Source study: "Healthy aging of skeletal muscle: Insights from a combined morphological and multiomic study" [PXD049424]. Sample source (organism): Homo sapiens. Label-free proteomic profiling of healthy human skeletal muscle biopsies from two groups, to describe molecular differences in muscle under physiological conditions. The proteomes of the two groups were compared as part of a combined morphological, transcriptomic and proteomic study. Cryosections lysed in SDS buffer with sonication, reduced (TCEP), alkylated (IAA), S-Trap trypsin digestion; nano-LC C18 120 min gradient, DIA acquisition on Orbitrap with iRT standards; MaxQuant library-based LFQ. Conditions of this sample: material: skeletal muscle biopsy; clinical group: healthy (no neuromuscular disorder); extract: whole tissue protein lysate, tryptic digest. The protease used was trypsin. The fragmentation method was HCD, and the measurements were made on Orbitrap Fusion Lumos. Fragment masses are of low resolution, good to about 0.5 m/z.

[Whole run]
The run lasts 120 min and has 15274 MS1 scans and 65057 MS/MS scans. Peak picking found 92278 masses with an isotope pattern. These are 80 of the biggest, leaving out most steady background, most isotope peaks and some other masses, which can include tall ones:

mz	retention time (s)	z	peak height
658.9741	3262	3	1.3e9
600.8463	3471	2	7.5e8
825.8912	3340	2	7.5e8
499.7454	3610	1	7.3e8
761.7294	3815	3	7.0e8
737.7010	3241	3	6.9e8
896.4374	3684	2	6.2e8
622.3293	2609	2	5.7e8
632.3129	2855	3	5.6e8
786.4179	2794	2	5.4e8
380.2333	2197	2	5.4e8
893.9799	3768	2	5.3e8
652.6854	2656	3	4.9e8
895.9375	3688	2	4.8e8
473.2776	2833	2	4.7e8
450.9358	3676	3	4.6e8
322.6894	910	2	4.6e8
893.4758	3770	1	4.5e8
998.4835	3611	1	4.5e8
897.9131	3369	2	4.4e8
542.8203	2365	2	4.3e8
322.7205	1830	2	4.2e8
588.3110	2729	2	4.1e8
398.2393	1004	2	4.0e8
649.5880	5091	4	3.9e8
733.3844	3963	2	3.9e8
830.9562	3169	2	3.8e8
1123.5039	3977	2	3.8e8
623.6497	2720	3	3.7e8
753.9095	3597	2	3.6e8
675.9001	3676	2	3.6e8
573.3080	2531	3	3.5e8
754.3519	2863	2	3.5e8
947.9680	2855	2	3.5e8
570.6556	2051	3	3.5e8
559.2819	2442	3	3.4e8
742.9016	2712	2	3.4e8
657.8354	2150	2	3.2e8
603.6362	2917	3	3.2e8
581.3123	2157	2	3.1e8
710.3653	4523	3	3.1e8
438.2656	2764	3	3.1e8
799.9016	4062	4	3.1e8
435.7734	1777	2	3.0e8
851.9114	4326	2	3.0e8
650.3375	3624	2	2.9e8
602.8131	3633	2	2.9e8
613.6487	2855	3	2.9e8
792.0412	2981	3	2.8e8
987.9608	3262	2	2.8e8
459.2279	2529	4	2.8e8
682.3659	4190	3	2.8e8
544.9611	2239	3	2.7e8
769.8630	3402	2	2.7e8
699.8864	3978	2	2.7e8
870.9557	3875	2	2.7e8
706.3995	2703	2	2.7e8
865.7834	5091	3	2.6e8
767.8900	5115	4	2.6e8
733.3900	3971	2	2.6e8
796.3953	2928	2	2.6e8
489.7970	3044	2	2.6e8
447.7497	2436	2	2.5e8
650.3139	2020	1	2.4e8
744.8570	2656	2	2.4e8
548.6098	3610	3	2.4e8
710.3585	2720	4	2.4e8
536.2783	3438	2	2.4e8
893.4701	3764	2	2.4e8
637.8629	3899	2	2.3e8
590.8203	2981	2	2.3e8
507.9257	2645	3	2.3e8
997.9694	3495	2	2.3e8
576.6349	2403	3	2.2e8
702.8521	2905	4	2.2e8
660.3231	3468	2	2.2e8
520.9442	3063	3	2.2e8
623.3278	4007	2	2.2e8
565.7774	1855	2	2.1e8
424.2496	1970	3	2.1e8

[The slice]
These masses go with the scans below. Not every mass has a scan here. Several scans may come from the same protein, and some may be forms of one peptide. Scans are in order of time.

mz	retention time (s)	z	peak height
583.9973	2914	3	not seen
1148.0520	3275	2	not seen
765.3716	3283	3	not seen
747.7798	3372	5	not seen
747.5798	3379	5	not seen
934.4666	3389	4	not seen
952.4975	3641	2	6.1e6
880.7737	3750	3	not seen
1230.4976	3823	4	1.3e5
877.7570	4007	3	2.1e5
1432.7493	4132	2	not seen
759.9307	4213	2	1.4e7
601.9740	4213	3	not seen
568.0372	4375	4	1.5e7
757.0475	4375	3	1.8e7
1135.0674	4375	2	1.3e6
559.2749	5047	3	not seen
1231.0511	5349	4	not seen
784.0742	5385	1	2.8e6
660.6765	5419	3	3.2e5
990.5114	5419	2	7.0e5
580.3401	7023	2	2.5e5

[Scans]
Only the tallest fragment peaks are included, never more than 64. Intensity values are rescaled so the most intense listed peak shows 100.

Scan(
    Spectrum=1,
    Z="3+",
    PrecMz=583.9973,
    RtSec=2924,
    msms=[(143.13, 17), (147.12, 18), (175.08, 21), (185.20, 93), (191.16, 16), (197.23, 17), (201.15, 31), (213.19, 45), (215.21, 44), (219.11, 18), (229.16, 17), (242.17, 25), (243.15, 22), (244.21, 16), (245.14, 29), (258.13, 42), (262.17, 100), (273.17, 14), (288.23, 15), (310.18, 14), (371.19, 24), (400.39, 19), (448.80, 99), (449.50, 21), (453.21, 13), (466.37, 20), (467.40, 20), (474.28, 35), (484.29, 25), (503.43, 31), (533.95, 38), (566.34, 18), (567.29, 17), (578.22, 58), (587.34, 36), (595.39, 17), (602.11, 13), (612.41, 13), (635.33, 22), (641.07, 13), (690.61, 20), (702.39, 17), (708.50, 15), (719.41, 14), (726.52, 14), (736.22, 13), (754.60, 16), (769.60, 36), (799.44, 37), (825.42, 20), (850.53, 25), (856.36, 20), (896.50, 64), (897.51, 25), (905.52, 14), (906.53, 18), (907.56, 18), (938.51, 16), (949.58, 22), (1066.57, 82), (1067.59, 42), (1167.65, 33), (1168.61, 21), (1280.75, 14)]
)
Peaks accounted for: [(175.08, "y1+"), (262.17, "y2+"), (474.28, "y4+"), (587.34, "y5+"), (702.39, "y6+"), (799.44, "y7+"), (400.39, "y7++"), (896.50, "y8+"), (448.80, "y8++"), (690.61, "y12++"), (754.60, "y13++"), (503.43, "y13+++"), (371.19, "b3+"), (484.29, "b4+"), (726.52, "b6+"), (245.14, "y2-NH3+"), (466.37, "b4-H2O+"), (595.39, "b5-H2O+"), (708.50, "b6-H2O+"), (215.21, "a2+"), (467.40, "b8-H2O++ or b4-NH3+"), (578.22, "parent-H2O+++"), (897.51, "y8+ M+1")]
Suggested sequence: EIKLELKPPDIPDSR
Certainty: secure
Not ruled out: none in contention

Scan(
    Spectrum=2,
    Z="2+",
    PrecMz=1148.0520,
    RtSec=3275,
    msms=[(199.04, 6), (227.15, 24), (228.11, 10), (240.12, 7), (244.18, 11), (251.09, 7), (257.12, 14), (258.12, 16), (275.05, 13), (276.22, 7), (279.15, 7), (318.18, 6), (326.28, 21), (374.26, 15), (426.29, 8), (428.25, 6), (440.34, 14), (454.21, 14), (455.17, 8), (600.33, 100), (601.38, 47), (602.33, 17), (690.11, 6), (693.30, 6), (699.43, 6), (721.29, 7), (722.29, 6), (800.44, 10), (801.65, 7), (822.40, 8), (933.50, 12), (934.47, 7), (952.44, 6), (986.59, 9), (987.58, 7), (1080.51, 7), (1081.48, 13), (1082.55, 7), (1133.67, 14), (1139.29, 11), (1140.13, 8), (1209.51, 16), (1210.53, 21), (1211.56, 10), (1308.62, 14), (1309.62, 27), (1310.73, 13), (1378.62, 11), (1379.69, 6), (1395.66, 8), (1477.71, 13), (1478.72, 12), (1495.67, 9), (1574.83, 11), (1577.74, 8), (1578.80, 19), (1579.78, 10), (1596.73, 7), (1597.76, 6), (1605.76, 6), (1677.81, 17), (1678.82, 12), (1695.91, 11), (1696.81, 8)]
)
Peaks accounted for: nothing assigned
Suggested sequence: no peptide assigned

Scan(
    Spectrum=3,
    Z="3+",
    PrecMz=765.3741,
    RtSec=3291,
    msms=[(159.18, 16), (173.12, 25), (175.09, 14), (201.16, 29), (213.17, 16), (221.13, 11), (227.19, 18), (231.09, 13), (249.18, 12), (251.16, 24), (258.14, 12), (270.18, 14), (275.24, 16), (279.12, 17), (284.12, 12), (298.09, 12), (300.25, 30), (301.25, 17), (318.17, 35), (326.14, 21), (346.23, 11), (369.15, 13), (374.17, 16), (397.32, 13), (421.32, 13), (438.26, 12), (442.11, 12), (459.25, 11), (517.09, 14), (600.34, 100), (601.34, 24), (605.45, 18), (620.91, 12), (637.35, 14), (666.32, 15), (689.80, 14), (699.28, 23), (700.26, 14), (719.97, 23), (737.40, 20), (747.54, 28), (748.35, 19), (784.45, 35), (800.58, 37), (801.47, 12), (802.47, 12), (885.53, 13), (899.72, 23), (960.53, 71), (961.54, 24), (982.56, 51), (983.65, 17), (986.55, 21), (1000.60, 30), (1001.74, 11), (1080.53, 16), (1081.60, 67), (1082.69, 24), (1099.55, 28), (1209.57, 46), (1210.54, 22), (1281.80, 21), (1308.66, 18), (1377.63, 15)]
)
Peaks accounted for: [(275.24, "y2+"), (374.17, "y3+"), (600.34, "y5+"), (699.28, "y6+"), (800.58, "y7+"), (986.55, "y9+"), (279.12, "b2+"), (1080.53, "b9+"), (1209.57, "b10+"), (605.45, "b10++"), (1308.66, "b11+"), (258.14, "y2-NH3+"), (1377.63, "b12-H2O+"), (251.16, "a2+"), (899.72, "y16++ or y8+"), (601.34, "y5+ M+1"), (700.26, "y6+ M+1"), (801.47, "y7+ M+1"), (1210.54, "b10+ M+1")]
Suggested sequence: MFFASHTEEEVSVTVPEVQK
Certainty: secure
Not ruled out: none in contention

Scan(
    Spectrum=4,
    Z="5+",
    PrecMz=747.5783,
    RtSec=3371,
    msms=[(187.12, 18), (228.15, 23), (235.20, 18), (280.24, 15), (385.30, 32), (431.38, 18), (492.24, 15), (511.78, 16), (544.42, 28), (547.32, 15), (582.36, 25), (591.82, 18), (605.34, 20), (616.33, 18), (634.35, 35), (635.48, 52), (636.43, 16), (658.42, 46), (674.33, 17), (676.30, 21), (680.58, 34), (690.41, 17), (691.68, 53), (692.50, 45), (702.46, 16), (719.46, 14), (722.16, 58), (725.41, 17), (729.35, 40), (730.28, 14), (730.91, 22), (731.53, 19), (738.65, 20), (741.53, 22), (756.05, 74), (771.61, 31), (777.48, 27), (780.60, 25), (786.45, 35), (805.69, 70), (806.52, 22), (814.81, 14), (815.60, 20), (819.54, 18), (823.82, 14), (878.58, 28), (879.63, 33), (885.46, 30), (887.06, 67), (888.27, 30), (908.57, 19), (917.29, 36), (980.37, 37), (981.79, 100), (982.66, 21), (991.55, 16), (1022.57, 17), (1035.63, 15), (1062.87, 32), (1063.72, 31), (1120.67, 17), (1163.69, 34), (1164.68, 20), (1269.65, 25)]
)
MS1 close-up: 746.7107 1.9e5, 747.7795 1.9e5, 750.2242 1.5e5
Peaks accounted for: [(385.30, "y3+"), (658.42, "y6+"), (786.45, "y7+"), (885.46, "y8+"), (1022.57, "y9+"), (511.78, "y9++"), (591.82, "y10++"), (1269.65, "y11+"), (635.48, "y11++"), (756.05, "y13++"), (805.69, "y14++"), (887.06, "y15++"), (980.37, "y17++"), (1163.69, "b10+"), (582.36, "b10++"), (680.58, "b12++"), (730.91, "b13++"), (780.60, "b14++"), (917.29, "b17++"), (981.79, "b18++"), (1035.63, "y18-H2O++"), (879.63, "b16-H2O++"), (1164.68, "b10+ M+1")]
Suggested sequence: KPPVFDQHLTPVTVSEGEYVQLSC(cam)HVQGSEPIR
Certainty: secure
Not ruled out: none in contention

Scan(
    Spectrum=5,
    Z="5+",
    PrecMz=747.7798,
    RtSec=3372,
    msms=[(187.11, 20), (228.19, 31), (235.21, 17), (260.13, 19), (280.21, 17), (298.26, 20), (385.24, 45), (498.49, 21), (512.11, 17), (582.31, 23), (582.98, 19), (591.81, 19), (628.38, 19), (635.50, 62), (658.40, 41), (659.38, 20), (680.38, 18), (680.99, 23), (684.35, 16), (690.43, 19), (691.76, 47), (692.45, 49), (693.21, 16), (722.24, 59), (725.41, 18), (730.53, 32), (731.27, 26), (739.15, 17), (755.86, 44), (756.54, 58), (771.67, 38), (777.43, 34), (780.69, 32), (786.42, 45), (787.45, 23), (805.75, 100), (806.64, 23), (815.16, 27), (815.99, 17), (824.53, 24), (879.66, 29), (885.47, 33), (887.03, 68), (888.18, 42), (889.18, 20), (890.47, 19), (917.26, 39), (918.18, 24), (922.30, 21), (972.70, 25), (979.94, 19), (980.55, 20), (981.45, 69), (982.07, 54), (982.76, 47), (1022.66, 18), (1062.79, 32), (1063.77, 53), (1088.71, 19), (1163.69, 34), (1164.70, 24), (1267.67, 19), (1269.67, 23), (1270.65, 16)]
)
Peaks accounted for: [(385.24, "y3+"), (658.40, "y6+"), (786.42, "y7+"), (885.47, "y8+"), (1022.66, "y9+"), (591.81, "y10++"), (1269.67, "y11+"), (635.50, "y11++"), (755.86, "y13++"), (887.03, "y15++"), (979.94, "y17++"), (684.35, "b6+"), (1163.69, "b10+"), (582.31, "b10++"), (680.38, "b12++"), (731.27, "b13++"), (780.69, "b14++"), (917.26, "b17++"), (981.45, "b18++"), (879.66, "b16-H2O++"), (972.70, "b18-H2O++"), (1267.67, "b23-H2O++"), (659.38, "y6+ M+1"), (787.45, "y7+ M+1"), (1164.70, "b10+ M+1"), (1270.65, "y11+ M+1")]
Suggested sequence: KPPVFDQHLTPVTVSEGEYVQLSC(cam)HVQGSEPIR with an M+1 precursor
Certainty: probable
Not ruled out: none in contention

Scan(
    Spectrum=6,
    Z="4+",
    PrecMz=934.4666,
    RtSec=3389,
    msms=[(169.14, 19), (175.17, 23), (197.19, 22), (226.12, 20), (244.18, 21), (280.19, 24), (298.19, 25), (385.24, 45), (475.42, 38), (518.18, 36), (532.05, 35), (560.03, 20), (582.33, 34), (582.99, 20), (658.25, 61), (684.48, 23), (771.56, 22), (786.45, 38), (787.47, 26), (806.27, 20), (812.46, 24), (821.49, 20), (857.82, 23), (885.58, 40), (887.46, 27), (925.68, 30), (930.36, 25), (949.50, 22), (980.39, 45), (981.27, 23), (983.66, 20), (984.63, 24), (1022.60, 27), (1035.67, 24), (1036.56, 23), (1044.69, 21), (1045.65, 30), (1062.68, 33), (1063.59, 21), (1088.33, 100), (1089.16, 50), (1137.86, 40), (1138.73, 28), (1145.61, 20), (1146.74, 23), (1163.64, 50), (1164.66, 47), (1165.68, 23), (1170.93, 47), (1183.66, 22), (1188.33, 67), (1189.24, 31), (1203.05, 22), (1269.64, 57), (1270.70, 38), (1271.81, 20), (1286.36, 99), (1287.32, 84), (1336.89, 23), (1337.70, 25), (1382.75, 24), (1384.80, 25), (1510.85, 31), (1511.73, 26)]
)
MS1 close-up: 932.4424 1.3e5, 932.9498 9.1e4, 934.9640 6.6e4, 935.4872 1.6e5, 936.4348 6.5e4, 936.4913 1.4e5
Relative to scan 4, this peptide measures about 0.98 Da heavier. Recurring here: scan 4's y3+, y6+, y7+, y8+, y9+, y11+, y15++ and y17++.
Peaks accounted for: [(175.17, "y1+"), (385.24, "y3+"), (658.25, "y6+"), (786.45, "y7+"), (885.58, "y8+"), (1022.60, "y9+"), (1269.64, "y11+"), (1382.75, "y12+"), (806.27, "y14++"), (887.46, "y15++"), (980.39, "y17++"), (1088.33, "y19++"), (1137.86, "y20++"), (1286.36, "y23++"), (1170.93, "y31+++"), (1203.05, "y32+++"), (226.12, "b2+"), (684.48, "b6+"), (812.46, "b7+"), (949.50, "b8+"), (475.42, "b8++"), (1062.68, "b9+"), (532.05, "b9++"), (1163.64, "b10+"), (582.33, "b10++"), (1384.80, "y25-H2O++"), (1044.69, "b9-H2O+"), (1145.61, "b10-H2O+"), (1146.74, "b10-NH3+"), (930.36, "parent-H2O++++"), (1063.59, "b9+ M+1"), (1270.70, "y11+ M+1")]
Suggested sequence: KPPVFDQHLTPVTVSEGEYVQ(deam)LSC(cam)HVQGSEPIR
Certainty: probable
Not ruled out: none in contention

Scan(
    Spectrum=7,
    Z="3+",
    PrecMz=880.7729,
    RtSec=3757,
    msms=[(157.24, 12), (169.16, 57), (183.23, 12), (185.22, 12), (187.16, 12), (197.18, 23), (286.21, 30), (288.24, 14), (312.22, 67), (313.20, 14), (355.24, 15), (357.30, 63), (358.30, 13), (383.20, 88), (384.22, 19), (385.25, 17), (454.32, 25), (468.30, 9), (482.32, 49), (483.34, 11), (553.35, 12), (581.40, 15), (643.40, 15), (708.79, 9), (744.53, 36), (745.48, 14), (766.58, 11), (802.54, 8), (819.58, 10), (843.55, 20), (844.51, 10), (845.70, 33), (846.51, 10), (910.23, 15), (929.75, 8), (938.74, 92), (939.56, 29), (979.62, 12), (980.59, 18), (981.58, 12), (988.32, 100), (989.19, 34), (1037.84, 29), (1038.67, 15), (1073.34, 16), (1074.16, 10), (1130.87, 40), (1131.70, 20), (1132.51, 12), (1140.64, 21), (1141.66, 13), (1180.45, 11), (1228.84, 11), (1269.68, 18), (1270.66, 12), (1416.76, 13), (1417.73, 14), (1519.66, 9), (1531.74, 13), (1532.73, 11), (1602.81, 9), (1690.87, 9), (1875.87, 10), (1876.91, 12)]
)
Peaks accounted for: [(357.30, "y3+"), (643.40, "y6+"), (744.53, "y7+"), (843.55, "y8+"), (980.59, "y9+"), (1140.64, "y10+"), (1269.68, "y11+"), (1416.76, "y12+"), (708.79, "y12++"), (1531.74, "y13+"), (766.58, "y13++"), (1602.81, "y14+"), (845.70, "y15++"), (910.23, "y16++"), (1875.87, "y17+"), (938.74, "y17++"), (988.32, "y18++"), (1037.84, "y19++"), (1073.34, "y20++"), (1130.87, "y21++"), (1180.45, "y22++"), (1228.84, "y23++"), (819.58, "y23+++"), (185.22, "b2+"), (383.20, "b8++"), (157.24, "a2+"), (468.30, "y4-NH3+ or a5+"), (358.30, "y3+ M+1"), (745.48, "y7+ M+1"), (844.51, "y8+ M+1"), (981.58, "y9+ M+1"), (1141.66, "y10+ M+1"), (1270.66, "y11+ M+1"), (1417.73, "y12+ M+1"), (1532.73, "y13+ M+1"), (1876.91, "y17+ M+1")]
Suggested sequence: LAPVDAVVGESADFEC(cam)HVTGTQPIK
Certainty: secure
Not ruled out: none in contention

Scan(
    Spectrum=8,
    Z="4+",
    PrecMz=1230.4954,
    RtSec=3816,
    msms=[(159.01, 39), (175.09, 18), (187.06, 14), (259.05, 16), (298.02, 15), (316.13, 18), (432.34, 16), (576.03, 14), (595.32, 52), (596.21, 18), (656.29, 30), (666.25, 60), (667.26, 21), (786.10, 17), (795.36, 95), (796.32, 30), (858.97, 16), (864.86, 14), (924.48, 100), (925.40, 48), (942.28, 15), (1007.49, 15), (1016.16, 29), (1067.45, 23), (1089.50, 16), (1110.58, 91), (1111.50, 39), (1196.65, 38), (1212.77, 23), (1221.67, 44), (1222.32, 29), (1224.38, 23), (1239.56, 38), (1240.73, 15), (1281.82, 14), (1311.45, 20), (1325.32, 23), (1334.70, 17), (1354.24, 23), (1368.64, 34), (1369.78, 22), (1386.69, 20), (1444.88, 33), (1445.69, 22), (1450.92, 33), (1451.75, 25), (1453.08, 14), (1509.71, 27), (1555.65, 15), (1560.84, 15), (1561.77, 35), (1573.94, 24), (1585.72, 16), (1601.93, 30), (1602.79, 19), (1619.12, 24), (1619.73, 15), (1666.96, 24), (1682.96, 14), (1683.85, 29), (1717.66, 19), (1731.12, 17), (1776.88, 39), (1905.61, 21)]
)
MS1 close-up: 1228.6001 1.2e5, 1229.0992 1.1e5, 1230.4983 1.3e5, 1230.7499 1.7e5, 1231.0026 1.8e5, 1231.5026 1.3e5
Peaks accounted for: [(175.09, "y1+"), (432.34, "y3+"), (595.32, "y4+"), (666.25, "y5+"), (795.36, "y6+"), (924.48, "y7+"), (1110.58, "y8+"), (1239.56, "y9+"), (1368.64, "y10+"), (1444.88, "y22++"), (1509.71, "y23++"), (1573.94, "y24++"), (1601.93, "y25++"), (1666.96, "y26++"), (1731.12, "y27++"), (1067.45, "b8+"), (1196.65, "b9+"), (656.29, "b10++"), (858.97, "b13++"), (1016.16, "b16++"), (1386.69, "b21++"), (1450.92, "b22++"), (1619.12, "b25++"), (1905.61, "b30++"), (159.01, "immonium W"), (596.21, "y4+ M+1"), (667.26, "y5+ M+1"), (796.32, "y6+ M+1"), (925.40, "y7+ M+1"), (1111.50, "y8+ M+1"), (1240.73, "y9+ M+1"), (1369.78, "y10+ M+1")]
Suggested sequence: KEVHEEWEEDFEEGQEYYER(cit)EEGYDEGEEEWEEAYQER
Certainty: outside chance
Not ruled out: KEVHEEWEEDFEEGQEYYEREEGYDEGEEEWEEAYQER with an M+1 precursor - outside chance; KEVHEEWEEDFEEGQ(deam)EYYEREEGYDEGEEEWEEAYQER - outside chance

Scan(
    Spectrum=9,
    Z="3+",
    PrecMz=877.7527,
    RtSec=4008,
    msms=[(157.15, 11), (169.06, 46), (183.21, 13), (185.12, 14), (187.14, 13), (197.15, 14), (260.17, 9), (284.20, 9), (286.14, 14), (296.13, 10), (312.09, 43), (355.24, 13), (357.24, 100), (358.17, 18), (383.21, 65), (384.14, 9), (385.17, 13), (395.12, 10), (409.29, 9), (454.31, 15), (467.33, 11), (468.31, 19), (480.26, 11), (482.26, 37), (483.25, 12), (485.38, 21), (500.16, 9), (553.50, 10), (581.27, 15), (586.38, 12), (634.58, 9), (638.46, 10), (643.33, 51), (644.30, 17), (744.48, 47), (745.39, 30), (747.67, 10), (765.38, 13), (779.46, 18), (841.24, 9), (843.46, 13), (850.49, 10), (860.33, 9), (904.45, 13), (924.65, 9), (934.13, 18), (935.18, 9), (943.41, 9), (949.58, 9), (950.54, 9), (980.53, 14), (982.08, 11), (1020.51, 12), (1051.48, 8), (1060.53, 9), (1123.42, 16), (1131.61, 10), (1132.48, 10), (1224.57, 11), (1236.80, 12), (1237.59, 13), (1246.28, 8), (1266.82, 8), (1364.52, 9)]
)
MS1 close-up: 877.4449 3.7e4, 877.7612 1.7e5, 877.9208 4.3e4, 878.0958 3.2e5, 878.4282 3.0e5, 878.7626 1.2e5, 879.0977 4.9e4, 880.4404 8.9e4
Relative to scan 7, this peptide measures about 9.06 Da lighter. Shared peaks include that scan's b2+, b8++, y3+, y6+, y7+, y8+ and y9+. Shifted by that mass, divided by the ion's charge: that scan's y10+ to 1131.61, y17++ to 934.13.
Peaks accounted for: [(260.17, "y2+"), (357.24, "y3+"), (485.38, "y4+"), (586.38, "y5+"), (643.33, "y6+"), (744.48, "y7+"), (843.46, "y8+"), (980.53, "y9+"), (1131.61, "y10+"), (934.13, "y17++"), (185.12, "b2+"), (765.38, "b8+"), (383.21, "b8++"), (1224.57, "b13+"), (467.33, "y4-H2O+"), (1020.51, "b11-H2O+"), (157.15, "a2+"), (468.31, "y4-NH3+ or a5+"), (358.17, "y3+ M+1"), (644.30, "y6+ M+1")]
Suggested sequence: LAPVDAVVGESADFEC(triox)HVTGTQPIK
Certainty: probable
Not ruled out: none in contention

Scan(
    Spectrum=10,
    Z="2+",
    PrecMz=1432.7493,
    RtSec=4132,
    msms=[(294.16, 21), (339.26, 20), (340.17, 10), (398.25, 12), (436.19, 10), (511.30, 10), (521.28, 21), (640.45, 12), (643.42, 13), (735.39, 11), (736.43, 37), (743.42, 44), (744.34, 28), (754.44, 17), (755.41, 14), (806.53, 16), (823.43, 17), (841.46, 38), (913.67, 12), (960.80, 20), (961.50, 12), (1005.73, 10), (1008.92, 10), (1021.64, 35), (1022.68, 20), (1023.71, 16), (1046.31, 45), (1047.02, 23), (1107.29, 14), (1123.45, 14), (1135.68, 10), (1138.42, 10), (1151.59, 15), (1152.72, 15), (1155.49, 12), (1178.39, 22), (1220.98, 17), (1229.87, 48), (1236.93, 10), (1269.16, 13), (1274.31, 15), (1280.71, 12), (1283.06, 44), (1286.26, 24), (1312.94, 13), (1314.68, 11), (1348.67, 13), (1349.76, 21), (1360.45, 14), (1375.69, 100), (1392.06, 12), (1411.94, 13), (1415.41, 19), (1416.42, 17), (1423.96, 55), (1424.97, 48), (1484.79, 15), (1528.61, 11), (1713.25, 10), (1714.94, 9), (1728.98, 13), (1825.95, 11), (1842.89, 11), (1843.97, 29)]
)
Peaks accounted for: [(294.16, "y2+"), (521.28, "y4+"), (735.39, "y6+"), (806.53, "y7+"), (1021.64, "y9+"), (1283.06, "y23++"), (1375.69, "y25++"), (398.25, "b4+"), (511.30, "b5+"), (754.44, "b7+"), (841.46, "b8+"), (1151.59, "b11+"), (1280.71, "b12+"), (1728.98, "b16+"), (1843.97, "b17+"), (1229.87, "b23++"), (1286.26, "b24++"), (736.43, "b7-H2O+"), (823.43, "b8-H2O+"), (1825.95, "b17-H2O+"), (1423.96, "parent-H2O++"), (1022.68, "y9+ M+1")]
Suggested sequence: DGKPLKDSPNVQ(deam)TSFLDNTATLNIFK
Certainty: uncertain
Not ruled out: DGKPLKDSPN(deam)VQTSFLDNTATLNIFK - outside chance; DGKPLKDSPNVQTSFLDNTATLNIFK with an M+1 precursor - outside chance; DGKPLKDSPNVQTSFLDN(deam)TATLNIFK - outside chance
A deamidated peptide is hard to tell from a heavier isotope of the unmodified one.

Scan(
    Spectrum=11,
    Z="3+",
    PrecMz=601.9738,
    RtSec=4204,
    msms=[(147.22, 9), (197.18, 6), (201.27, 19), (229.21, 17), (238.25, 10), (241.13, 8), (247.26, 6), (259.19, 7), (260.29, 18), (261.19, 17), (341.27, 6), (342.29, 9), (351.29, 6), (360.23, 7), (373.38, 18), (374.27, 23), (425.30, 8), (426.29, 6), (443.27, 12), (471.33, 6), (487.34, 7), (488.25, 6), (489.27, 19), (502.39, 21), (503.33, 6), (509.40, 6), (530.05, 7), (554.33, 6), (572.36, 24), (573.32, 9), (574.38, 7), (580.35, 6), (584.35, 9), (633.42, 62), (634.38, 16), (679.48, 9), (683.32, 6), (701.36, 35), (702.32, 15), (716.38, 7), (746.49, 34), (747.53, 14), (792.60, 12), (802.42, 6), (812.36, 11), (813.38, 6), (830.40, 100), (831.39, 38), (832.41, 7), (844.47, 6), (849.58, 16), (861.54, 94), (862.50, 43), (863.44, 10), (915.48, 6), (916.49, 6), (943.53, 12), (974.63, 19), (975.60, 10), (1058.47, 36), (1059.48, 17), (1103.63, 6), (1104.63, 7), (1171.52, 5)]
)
Peaks accounted for: [(147.22, "y1+"), (260.29, "y2+"), (373.38, "y3+"), (502.39, "y4+"), (633.42, "y5+"), (746.49, "y6+"), (861.54, "y7+"), (974.63, "y8+"), (1103.63, "y9+"), (443.27, "b5+"), (572.36, "b6+"), (701.36, "b7+"), (351.29, "b7++"), (830.40, "b8+"), (943.53, "b9+"), (1058.47, "b10+"), (530.05, "b10++"), (1171.52, "b11+"), (716.38, "b13++"), (844.47, "y7-NH3+"), (425.30, "b5-H2O+"), (554.33, "b6-H2O+"), (683.32, "b7-H2O+"), (812.36, "b8-H2O+"), (229.21, "a3+"), (503.33, "y4+ M+1"), (573.32, "b6+ M+1"), (634.38, "y5+ M+1"), (702.32, "b7+ M+1"), (747.53, "y6+ M+1"), (831.39, "b8+ M+1"), (862.50, "y7+ M+1"), (975.60, "y8+ M+1"), (1059.48, "b10+ M+1")]
Suggested sequence: KGAGEEEEIDIMELLK
Certainty: secure
Not ruled out: none in contention

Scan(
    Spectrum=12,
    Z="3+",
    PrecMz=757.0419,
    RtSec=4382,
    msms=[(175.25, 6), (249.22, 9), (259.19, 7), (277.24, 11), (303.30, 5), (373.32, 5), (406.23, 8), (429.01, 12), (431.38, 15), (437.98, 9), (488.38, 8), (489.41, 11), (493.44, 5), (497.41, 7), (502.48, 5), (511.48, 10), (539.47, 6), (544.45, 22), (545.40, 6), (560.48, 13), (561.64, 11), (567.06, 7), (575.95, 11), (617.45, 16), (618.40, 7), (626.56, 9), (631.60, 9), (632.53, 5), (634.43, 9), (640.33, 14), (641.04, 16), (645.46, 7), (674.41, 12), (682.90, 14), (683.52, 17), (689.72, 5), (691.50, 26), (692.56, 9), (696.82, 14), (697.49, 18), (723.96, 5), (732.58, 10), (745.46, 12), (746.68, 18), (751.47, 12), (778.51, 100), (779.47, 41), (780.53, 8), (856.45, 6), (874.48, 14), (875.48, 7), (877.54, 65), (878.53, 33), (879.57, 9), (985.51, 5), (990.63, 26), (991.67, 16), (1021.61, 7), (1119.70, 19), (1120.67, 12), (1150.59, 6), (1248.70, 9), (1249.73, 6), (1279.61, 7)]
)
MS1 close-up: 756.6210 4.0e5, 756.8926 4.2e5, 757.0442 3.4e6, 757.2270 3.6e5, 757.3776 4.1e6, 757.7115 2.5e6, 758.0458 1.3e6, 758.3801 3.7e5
Peaks accounted for: [(175.25, "y1+"), (303.30, "y2+"), (431.38, "y3+"), (544.45, "y4+"), (691.50, "y5+"), (778.51, "y6+"), (877.54, "y7+"), (990.63, "y8+"), (1119.70, "y9+"), (560.48, "y9++"), (1248.70, "y10+"), (373.32, "b3+"), (488.38, "b4+"), (617.45, "b5+"), (745.46, "b6+"), (874.48, "b7+"), (437.98, "b7++"), (1021.61, "b8+"), (511.48, "b8++"), (1150.59, "b9+"), (575.95, "b9++"), (1279.61, "b10+"), (640.33, "b10++"), (696.82, "b11++"), (746.68, "b12++"), (674.41, "y5-NH3+"), (856.45, "b7-H2O+"), (567.06, "b9-H2O++"), (631.60, "b10-H2O++"), (751.47, "parent-H2O+++"), (545.40, "y4+ M+1"), (618.40, "b5+ M+1"), (692.56, "y5+ M+1"), (779.47, "y6+ M+1"), (875.48, "b7+ M+1"), (878.53, "y7+ M+1"), (991.67, "y8+ M+1"), (1120.67, "y9+ M+1"), (1249.73, "y10+ M+1")]
Suggested sequence: SERDEKEFEELVSFIQQR
Certainty: secure
Not ruled out: none in contention

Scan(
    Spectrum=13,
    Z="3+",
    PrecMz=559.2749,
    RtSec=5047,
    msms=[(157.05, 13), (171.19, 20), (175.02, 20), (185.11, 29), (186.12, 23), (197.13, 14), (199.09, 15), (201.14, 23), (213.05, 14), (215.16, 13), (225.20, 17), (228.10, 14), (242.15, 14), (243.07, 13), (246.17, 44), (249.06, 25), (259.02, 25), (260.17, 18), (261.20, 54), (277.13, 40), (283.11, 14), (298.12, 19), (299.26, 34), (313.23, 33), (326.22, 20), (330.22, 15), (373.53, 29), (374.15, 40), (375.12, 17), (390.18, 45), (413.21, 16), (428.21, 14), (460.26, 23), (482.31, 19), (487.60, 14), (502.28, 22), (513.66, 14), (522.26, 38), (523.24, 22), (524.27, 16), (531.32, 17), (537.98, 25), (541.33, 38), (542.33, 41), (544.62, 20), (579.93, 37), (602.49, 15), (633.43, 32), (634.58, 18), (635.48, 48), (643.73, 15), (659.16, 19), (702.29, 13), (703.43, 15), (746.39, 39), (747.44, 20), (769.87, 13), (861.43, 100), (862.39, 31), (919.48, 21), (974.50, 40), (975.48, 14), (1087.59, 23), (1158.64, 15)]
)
Compared with scan 11, this peptide measures about 128.10 Da lighter. Shared peaks include that scan's y4+, y5+, y6+, y7+ and y8+. Shifted by that mass: scan 11's b8+ to 702.29 (b7+ here).
Peaks accounted for: [(502.28, "y4+"), (633.43, "y5+"), (746.39, "y6+"), (861.43, "y7+"), (974.50, "y8+"), (702.29, "b7+"), (522.26, "b10++"), (242.15, "y2-H2O+"), (747.44, "y6+ M+1"), (862.39, "y7+ M+1"), (975.48, "y8+ M+1")]
Suggested sequence: GAGEEEEIDIMELLK
Certainty: secure
Not ruled out: none in contention

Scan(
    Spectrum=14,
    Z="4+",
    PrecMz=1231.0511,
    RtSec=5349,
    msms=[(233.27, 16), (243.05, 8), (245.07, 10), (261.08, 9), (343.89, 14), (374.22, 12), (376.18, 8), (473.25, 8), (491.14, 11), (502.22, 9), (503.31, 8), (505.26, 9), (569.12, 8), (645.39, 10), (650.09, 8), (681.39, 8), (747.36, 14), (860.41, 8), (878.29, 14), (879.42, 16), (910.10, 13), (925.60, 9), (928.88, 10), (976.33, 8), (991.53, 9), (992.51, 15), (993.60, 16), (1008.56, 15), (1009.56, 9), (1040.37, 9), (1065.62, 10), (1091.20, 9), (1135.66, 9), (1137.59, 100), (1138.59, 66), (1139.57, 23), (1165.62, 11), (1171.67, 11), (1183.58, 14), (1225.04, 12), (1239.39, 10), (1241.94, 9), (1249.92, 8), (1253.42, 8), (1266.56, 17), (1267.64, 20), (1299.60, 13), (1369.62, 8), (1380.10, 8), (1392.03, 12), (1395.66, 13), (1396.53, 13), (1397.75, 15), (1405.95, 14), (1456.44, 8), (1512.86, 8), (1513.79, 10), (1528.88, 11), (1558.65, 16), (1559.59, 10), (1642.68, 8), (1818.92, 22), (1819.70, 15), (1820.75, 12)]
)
Peaks accounted for: [(681.39, "y5+"), (925.60, "y7+"), (1040.37, "y8+"), (1266.56, "y10+"), (1395.66, "y11+"), (1558.65, "y12+"), (1818.92, "y14+"), (910.10, "y14++"), (1225.04, "y19++"), (1405.95, "y22++"), (645.39, "b5+"), (879.42, "b7+"), (1008.56, "b8+"), (1397.75, "b11+"), (1512.86, "b12+"), (878.29, "b14++"), (991.53, "b8-NH3+"), (1137.59, "y9+ or b9+"), (1009.56, "b8+ M+1"), (1396.53, "y11+ M+1"), (1559.59, "y12+ M+1")]
Suggested sequence: RVFIESFEEPYDELEVEPYTEPFEQPYYEEPDEDYEEIK
Certainty: probable
Not ruled out: none in contention

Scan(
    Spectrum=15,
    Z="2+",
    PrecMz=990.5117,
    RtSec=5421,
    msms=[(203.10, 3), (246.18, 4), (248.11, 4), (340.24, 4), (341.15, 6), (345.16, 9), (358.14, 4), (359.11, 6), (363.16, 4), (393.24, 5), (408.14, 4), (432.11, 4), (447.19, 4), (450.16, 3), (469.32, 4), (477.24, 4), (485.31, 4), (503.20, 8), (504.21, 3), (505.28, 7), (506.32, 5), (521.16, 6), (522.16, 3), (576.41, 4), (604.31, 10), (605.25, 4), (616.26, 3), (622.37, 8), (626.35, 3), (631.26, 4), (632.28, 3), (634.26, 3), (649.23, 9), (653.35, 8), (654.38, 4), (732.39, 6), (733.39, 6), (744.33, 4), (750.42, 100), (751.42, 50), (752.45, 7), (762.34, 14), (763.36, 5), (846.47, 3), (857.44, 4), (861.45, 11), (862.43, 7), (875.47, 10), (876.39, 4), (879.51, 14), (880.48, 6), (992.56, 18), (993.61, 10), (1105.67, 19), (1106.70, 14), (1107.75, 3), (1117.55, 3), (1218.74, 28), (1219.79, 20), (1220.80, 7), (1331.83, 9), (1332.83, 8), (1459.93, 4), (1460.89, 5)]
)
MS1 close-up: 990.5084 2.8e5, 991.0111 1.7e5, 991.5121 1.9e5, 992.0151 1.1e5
Peaks accounted for: [(246.18, "y2+"), (393.24, "y3+"), (653.35, "y5+"), (750.42, "y6+"), (879.51, "y7+"), (992.56, "y8+"), (1105.67, "y9+"), (1218.74, "y10+"), (1331.83, "y11+"), (1459.93, "y12+"), (203.10, "b2+"), (363.16, "b3+"), (450.16, "b4+"), (521.16, "b5+"), (649.23, "b6+"), (762.34, "b7+"), (875.47, "b8+"), (732.39, "y6-H2O+"), (861.45, "y7-H2O+"), (345.16, "b3-H2O+"), (432.11, "b4-H2O+"), (503.20, "b5-H2O+"), (631.26, "b6-H2O+"), (744.33, "b7-H2O+"), (857.44, "b8-H2O+"), (654.38, "y5+ M+1"), (751.42, "y6+ M+1"), (763.36, "b7+ M+1"), (876.39, "b8+ M+1"), (880.48, "y7+ M+1"), (993.61, "y8+ M+1"), (1106.70, "y9+ M+1"), (1219.79, "y10+ M+1"), (1332.83, "y11+ M+1")]
Suggested sequence: DSC(cam)SAQILILEPPYFVK
Certainty: secure
Not ruled out: none in contention

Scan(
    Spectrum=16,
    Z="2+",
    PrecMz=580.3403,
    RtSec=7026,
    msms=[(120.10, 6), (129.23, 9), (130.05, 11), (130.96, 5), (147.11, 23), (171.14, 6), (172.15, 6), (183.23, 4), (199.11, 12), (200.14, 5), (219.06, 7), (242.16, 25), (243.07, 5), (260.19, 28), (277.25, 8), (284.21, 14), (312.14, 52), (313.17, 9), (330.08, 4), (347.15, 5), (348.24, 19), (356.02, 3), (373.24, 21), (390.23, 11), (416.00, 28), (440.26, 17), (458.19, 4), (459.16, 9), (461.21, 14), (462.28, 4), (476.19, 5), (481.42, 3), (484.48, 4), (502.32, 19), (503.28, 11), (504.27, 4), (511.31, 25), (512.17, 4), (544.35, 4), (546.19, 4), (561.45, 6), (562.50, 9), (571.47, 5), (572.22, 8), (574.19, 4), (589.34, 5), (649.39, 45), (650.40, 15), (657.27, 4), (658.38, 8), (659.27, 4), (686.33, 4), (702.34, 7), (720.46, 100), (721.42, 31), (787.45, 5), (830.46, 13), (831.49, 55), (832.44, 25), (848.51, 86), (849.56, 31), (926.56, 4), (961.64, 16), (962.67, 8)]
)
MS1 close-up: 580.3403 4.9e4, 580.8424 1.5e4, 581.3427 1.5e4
Peaks accounted for: [(147.11, "y1+"), (260.19, "y2+"), (373.24, "y3+"), (502.32, "y4+"), (649.39, "y5+"), (720.46, "y6+"), (848.51, "y7+"), (961.64, "y8+"), (481.42, "y8++"), (199.11, "b2+"), (312.14, "b3+"), (440.26, "b4+"), (511.31, "b5+"), (658.38, "b6+"), (787.45, "b7+"), (130.05, "y1-NH3+"), (242.16, "y2-H2O+"), (702.34, "y6-H2O+"), (830.46, "y7-H2O+"), (831.49, "y7-NH3+"), (171.14, "a2+"), (284.21, "a3+"), (571.47, "parent-H2O++"), (120.10, "immonium F"), (512.17, "b5+ M+1"), (650.40, "y5+ M+1"), (659.27, "b6+ M+1"), (721.42, "y6+ M+1"), (832.44, "y7-NH3+ M+1"), (849.56, "y7+ M+1"), (962.67, "y8+ M+1")]
Suggested sequence: (fo)-GLLQAFELLK
Certainty: probable
Not ruled out: none in contention

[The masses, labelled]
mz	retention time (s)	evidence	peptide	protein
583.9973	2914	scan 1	EIKLELKPPDIPDSR	TTN
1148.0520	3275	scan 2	unknown	-
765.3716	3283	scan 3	MFFASHTEEEVSVTVPEVQK	TTN
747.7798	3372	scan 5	KPPVFDQHLTPVTVSEGEYVQLSC(cam)HVQGSEPIR with an M+1 precursor	TTN
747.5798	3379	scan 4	KPPVFDQHLTPVTVSEGEYVQLSC(cam)HVQGSEPIR	TTN
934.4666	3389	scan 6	KPPVFDQHLTPVTVSEGEYVQ(deam)LSC(cam)HVQGSEPIR	TTN
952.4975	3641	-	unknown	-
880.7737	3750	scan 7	LAPVDAVVGESADFEC(cam)HVTGTQPIK	TTN
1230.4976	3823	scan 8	KEVHEEWEEDFEEGQEYYER(cit)EEGYDEGEEEWEEAYQER (only a guess)	TTN, if the peptide is right
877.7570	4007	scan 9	LAPVDAVVGESADFEC(triox)HVTGTQPIK	TTN
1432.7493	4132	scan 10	DGKPLKDSPNVQ(deam)TSFLDNTATLNIFK (uncertain)	TTN
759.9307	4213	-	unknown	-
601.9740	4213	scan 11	KGAGEEEEIDIMELLK	TTN
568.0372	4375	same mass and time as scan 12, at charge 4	SERDEKEFEELVSFIQQR	TTN
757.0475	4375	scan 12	SERDEKEFEELVSFIQQR	TTN
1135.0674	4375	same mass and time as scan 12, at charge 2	SERDEKEFEELVSFIQQR	TTN
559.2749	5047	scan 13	GAGEEEEIDIMELLK	TTN
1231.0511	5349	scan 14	RVFIESFEEPYDELEVEPYTEPFEQPYYEEPDEDYEEIK	TTN
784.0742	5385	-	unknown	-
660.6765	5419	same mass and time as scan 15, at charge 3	DSC(cam)SAQILILEPPYFVK	TTN
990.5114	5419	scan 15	DSC(cam)SAQILILEPPYFVK	TTN
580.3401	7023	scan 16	(fo)-GLLQAFELLK	TTN

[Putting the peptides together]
- Scans 1, 3, 4, 5, 6, 7, 9, 10, 11, 12, 13, 14, 15 and 16: 11 peptides of Titin (TTN, Q8WZ42). These scans cover residues 8876-8892, 9020-9045, 9086-9110, 9271-9303, 9496-9511, 9532-9541, 9559-9576, 9854-9868, 9994-10032 and 10174-10193 of its 34350 residues. Scan 8 may belong here too.